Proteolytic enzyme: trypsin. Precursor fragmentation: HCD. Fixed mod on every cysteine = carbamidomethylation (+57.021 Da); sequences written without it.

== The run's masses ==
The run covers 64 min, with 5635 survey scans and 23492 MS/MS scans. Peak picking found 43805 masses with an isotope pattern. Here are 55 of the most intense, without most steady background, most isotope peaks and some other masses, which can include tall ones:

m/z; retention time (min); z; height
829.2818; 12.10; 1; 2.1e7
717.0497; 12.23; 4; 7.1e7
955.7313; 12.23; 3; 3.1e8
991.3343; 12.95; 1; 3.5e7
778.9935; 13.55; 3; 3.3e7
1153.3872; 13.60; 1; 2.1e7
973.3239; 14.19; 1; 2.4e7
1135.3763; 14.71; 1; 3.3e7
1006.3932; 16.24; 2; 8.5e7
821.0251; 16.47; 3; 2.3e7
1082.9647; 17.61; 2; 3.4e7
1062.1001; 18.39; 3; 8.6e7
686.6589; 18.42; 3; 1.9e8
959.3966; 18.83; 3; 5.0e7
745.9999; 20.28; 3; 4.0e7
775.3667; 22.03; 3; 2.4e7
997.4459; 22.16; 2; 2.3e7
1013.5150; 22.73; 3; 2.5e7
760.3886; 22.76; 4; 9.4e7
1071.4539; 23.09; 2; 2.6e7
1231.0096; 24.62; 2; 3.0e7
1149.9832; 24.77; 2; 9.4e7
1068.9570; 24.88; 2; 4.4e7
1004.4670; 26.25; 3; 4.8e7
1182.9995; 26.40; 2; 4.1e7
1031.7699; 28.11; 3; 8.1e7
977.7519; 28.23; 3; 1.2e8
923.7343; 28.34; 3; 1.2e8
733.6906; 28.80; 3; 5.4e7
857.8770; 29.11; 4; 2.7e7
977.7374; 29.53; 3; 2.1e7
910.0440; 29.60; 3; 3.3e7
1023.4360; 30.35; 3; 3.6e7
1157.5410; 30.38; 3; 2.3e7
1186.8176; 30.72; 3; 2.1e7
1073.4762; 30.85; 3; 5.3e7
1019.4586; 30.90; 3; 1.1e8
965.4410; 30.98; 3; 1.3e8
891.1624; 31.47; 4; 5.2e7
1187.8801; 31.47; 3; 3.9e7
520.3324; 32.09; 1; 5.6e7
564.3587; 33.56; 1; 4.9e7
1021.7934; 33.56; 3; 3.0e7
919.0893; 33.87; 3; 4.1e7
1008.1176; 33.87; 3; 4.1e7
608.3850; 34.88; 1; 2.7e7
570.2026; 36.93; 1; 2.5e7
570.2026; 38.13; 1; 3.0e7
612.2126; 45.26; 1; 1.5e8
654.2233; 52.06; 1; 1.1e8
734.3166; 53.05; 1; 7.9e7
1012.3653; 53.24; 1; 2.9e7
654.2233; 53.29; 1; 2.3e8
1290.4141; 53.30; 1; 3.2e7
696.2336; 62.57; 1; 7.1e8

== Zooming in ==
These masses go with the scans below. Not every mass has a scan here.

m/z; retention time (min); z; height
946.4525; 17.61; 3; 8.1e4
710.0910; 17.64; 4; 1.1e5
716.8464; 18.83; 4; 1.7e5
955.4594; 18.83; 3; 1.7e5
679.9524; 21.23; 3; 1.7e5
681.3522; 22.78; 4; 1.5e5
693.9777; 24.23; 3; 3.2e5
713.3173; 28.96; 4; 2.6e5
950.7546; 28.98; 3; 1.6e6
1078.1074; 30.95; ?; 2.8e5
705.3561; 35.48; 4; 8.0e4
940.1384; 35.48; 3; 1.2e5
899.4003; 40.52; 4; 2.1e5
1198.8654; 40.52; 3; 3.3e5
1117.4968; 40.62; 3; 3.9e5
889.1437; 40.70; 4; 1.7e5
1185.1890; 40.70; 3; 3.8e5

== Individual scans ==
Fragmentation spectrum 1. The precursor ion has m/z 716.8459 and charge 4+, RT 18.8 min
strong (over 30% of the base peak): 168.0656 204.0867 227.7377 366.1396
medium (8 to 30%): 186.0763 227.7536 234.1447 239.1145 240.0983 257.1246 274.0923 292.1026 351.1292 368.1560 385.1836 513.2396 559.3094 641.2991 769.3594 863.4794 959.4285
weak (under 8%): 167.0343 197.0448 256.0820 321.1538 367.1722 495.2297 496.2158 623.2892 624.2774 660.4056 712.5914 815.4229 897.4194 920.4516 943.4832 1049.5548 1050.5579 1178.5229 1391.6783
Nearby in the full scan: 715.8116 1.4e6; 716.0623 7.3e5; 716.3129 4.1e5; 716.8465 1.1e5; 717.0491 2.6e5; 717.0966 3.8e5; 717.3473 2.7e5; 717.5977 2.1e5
Candidate: QQQQQQQQQQQQQQQQQQPDLSK
Confidence: 99%
Annotated peaks:
234.14	y2
239.11	b2-H2O
240.10	b2-NH3
257.12	b2
367.17	b3-H2O
368.16	b3-NH3
385.18	b3
495.23	b4-H2O
496.22	b4-NH3
513.24	b4
559.31	y5
623.29	b5-H2O
624.28	b5-NH3
641.30	b5
712.59	precursor-NH3++++
769.36	b6
815.42	y7
897.42	b7
920.45	y15++
943.48	y8

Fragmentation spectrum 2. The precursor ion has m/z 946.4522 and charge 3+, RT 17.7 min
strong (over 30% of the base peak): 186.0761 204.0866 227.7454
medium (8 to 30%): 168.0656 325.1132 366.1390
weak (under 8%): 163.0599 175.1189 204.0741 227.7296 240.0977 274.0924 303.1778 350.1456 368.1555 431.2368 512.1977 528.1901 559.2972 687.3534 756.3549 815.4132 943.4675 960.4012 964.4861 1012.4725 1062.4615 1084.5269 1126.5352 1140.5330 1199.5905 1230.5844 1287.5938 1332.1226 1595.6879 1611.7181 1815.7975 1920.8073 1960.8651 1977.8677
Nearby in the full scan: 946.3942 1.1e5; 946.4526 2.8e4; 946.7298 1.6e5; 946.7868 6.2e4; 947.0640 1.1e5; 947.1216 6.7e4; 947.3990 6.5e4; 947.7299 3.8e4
Candidate: YPPQQQQQQQQQQQQQQQQQQR
Confidence: 90%
Annotated peaks:
175.12	y1
303.18	y2
431.24	y3
559.30	y4
687.35	y5
815.41	y6
943.47	y7
1126.54	b9
1199.59	y9

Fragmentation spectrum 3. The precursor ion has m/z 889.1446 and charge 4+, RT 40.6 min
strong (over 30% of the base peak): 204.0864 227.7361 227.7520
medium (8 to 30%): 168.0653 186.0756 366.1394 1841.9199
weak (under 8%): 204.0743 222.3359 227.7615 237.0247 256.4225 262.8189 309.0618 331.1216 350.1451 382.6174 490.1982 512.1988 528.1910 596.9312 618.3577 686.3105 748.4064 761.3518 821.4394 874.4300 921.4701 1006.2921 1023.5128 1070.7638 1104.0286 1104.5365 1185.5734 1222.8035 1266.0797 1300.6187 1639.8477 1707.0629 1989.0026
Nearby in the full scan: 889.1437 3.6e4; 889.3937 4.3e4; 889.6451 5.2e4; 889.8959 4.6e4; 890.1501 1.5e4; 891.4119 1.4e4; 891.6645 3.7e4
Candidate: MTQESALIFPFLNK plus an N-glycan near 1915 Da; its composition is open
Confidence: 90%
Annotated peaks:
168.07	HexNAc-2H2O oxonium
186.08	HexNAc-H2O oxonium
204.09	HexNAc oxonium
366.14	HexHexNAc oxonium
490.20	b4
512.20	HexHexNAcFuc oxonium
528.19	Hex2HexNAc oxonium
618.36	y5
748.41	y6-NH3
761.35	b7
874.43	b8
921.47	Y1++
1104.03	Y3++
1104.54	Y3++ isotope
1266.08	Y5++
1841.92	Y1

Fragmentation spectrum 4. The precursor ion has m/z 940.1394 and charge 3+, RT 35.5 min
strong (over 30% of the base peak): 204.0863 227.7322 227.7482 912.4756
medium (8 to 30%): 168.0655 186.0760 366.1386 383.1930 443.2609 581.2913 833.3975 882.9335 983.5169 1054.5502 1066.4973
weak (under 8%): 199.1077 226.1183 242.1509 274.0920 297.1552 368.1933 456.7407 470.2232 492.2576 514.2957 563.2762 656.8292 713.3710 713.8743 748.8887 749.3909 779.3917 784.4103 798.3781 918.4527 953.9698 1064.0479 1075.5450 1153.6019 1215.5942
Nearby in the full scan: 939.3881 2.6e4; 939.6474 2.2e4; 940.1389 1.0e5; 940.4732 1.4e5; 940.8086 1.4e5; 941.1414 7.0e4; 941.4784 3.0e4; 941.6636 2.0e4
Candidate: PSPTPTPTPAGAAS[Phospho]PLAAVAAPATEAPQAK
Confidence: 90%
Annotated peaks:
226.12	internal PAG
242.15	internal AAV
297.16	internal APQ
368.19	internal APQA
383.19	b4
443.26	y4
456.74	y9++
470.22	internal PATEA
492.26	y10++
514.30	y5
563.28	b6-H2O
581.29	b6
779.39	b8
912.48	y9
983.52	y10
1054.55	y11
1075.55	b12
1153.60	y12
1215.59	b14-H3PO4

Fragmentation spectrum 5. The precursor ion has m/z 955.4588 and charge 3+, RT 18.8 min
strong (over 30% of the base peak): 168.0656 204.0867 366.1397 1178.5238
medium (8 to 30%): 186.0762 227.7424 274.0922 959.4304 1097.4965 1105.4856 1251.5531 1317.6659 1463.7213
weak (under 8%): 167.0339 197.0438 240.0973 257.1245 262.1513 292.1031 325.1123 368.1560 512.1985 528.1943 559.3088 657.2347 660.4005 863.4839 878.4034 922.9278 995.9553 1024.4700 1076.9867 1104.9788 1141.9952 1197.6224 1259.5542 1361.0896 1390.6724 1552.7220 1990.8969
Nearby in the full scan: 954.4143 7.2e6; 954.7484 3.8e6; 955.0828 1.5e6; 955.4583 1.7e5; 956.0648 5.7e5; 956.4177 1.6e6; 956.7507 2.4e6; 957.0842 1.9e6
Candidate: QQQQQQQQQQQQQQQQQQPDLSK
Confidence: 60%
Also possible: other, probability 40%
Annotated peaks:
240.10	b2-NH3
257.12	b2
368.16	b3-NH3
559.31	y5

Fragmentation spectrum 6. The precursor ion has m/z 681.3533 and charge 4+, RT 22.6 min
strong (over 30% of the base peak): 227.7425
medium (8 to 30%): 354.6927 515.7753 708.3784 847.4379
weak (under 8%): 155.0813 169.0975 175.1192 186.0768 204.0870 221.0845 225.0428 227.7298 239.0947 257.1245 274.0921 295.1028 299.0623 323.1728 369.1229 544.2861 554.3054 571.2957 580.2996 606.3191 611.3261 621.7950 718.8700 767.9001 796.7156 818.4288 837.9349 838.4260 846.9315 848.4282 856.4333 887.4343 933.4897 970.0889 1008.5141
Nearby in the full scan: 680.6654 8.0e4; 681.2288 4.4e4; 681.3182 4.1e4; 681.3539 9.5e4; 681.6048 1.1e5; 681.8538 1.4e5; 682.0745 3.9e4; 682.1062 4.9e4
Candidate: QQPAGPPAQQRPPPQGGPPQPGPGPQR
Confidence: 90%
Annotated peaks:
175.12	y1
257.12	b2
323.17	internal PPQ
354.69	y7++
515.78	y10++
544.29	y11++
554.31	y5
571.30	b11-H2O++
580.30	b11++
611.33	y6
708.38	y7
818.43	b16++
838.43	b17-NH3++
846.93	b17++
847.44	b17++ isotope
933.49	y9

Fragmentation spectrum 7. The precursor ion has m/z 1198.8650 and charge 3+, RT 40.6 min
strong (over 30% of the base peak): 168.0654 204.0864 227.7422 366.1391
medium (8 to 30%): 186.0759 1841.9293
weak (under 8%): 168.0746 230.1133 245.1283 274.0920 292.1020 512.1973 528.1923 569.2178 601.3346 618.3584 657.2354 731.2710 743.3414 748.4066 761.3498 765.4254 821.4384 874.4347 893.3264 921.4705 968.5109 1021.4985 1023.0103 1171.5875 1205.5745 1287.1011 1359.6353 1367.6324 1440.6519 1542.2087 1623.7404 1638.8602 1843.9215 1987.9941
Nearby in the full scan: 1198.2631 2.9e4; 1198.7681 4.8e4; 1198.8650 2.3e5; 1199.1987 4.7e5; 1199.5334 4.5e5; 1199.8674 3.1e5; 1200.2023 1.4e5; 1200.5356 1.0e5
Candidate: MTQESALIFPFLNK plus an N-glycan near 1956 Da; its composition is open
Confidence: 90%
Annotated peaks:
168.07	HexNAc-2H2O oxonium
186.08	HexNAc-H2O oxonium
204.09	HexNAc oxonium
230.11	internal TQ
245.13	internal FP
366.14	HexHexNAc oxonium
512.20	HexHexNAcFuc oxonium
528.19	Hex2HexNAc oxonium
601.33	y5-NH3
618.36	y5
743.34	b7-H2O
748.41	y6-NH3
761.35	b7
765.43	y6
874.43	b8
921.47	Y1++
1021.50	b9
1023.01	Y2++
1638.86	Y0
1841.93	Y1
1987.99	Y1+Fuc

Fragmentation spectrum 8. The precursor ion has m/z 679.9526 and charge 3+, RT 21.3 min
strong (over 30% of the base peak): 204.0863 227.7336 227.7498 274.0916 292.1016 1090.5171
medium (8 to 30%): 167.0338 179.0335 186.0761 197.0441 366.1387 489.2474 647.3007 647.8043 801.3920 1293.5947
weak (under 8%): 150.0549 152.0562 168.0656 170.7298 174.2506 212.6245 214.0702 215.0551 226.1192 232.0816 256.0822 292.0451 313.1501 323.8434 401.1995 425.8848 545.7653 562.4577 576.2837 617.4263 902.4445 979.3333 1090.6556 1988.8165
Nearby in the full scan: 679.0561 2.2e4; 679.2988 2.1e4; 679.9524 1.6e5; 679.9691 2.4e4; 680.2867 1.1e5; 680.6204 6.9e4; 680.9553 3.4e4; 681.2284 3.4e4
Candidate: STTPQSPMGGK plus O-linked sugar of composition HexNAc1Hex1NeuAc2 (+947.323 Da), site not determined
Confidence: 90%
Annotated peaks:
168.07	HexNAc-2H2O oxonium
186.08	HexNAc-H2O oxonium
204.09	HexNAc oxonium
226.12	internal PQ
274.09	NeuAc-H2O oxonium
292.10	NeuAc oxonium
313.15	internal PQS
366.14	HexHexNAc oxonium
401.20	y8++
489.25	y5
545.77	Y0++
576.28	y6
647.30	Y1++
647.80	Y1++ isotope
801.39	y8
902.44	y9
1090.52	Y0
1293.59	Y1

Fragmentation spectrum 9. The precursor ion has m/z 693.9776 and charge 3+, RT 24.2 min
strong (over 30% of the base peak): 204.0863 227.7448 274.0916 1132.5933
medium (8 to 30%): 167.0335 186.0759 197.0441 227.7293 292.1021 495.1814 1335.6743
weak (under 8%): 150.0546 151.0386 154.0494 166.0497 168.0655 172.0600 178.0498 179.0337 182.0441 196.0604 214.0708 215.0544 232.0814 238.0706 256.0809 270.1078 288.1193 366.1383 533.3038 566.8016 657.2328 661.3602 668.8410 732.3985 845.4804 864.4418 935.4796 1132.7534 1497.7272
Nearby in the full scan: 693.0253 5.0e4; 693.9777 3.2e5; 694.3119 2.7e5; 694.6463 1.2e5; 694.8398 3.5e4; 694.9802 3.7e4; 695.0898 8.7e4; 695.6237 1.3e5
Candidate: unknown

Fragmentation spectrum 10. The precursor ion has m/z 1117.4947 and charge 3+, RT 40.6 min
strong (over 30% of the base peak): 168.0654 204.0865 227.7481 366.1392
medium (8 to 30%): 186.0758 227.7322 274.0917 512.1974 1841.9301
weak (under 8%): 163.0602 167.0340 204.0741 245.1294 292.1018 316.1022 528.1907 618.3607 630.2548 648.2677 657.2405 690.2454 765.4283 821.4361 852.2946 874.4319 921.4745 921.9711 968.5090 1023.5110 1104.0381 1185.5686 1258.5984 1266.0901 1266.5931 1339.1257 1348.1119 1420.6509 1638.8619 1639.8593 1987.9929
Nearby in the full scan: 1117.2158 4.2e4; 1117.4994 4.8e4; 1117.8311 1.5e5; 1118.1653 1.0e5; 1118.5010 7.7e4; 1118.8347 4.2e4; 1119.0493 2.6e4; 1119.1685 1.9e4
Candidate: MTQESALIFPFLNK carrying about 1712 Da of N-glycan of unsettled composition
Confidence: 90%
Annotated peaks:
168.07	HexNAc-2H2O oxonium
186.08	HexNAc-H2O oxonium
204.09	HexNAc oxonium
245.13	internal FP
366.14	HexHexNAc oxonium
512.20	HexHexNAcFuc oxonium
528.19	Hex2HexNAc oxonium
618.36	y5
630.25	b6-H2O
648.27	b6
765.43	y6
874.43	b8
921.47	Y1++
921.97	Y1++ isotope
1104.04	Y3++
1266.09	Y5++
1266.59	Y5++ isotope
1638.86	Y0
1639.86	Y0 isotope
1841.93	Y1
1987.99	Y1+Fuc

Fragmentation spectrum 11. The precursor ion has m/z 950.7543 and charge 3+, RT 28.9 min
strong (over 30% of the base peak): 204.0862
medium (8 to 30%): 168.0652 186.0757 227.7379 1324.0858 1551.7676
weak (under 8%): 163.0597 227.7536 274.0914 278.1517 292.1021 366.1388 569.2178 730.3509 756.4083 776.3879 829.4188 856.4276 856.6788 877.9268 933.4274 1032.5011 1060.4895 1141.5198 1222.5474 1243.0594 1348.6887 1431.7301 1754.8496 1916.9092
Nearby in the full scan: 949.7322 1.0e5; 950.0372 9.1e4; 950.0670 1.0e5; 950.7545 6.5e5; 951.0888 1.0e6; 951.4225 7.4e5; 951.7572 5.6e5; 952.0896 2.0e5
Candidate: TNYTLHVIEMK carrying about 1502 Da of N-glycan of unsettled composition
Confidence: 90%
Annotated peaks:
168.07	HexNAc-2H2O oxonium
186.08	HexNAc-H2O oxonium
204.09	HexNAc oxonium
278.15	y2
366.14	HexHexNAc oxonium
730.35	b6
756.41	y6
776.39	Y1++
829.42	b7
877.93	Y2++
1348.69	Y0
1551.77	Y1
1754.85	Y2
1916.91	Y3

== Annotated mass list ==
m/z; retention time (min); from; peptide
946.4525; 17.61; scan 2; YPPQQQQQQQQQQQQQQQQQQR
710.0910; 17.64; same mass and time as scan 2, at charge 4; YPPQQQQQQQQQQQQQQQQQQR
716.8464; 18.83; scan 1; QQQQQQQQQQQQQQQQQQPDLSK
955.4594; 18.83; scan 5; QQQQQQQQQQQQQQQQQQPDLSK (uncertain)
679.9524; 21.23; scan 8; STTPQSPMGGK plus O-linked sugar of composition HexNAc1Hex1NeuAc2 (+947.323 Da), site not determined
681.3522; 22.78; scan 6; QQPAGPPAQQRPPPQGGPPQPGPGPQR
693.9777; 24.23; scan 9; no label
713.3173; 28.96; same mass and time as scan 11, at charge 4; TNYTLHVIEMK plus an N-glycan near 1502 Da; its composition is open
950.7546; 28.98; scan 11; TNYTLHVIEMK carrying about 1502 Da of N-glycan of unsettled composition
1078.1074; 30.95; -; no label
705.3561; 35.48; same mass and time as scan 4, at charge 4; PSPTPTPTPAGAAS[Phospho]PLAAVAAPATEAPQAK
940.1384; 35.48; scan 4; PSPTPTPTPAGAAS[Phospho]PLAAVAAPATEAPQAK
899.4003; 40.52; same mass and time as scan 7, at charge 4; MTQESALIFPFLNK carrying about 1956 Da of N-glycan of unsettled composition
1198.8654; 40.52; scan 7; MTQESALIFPFLNK, glycosylated (about 1956 Da of glycan, composition uncertain)
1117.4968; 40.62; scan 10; MTQESALIFPFLNK, glycosylated (about 1712 Da of glycan, composition uncertain)
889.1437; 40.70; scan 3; MTQESALIFPFLNK plus an N-glycan near 1915 Da; its composition is open
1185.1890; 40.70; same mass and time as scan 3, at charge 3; MTQESALIFPFLNK, glycosylated (about 1915 Da of glycan, composition uncertain)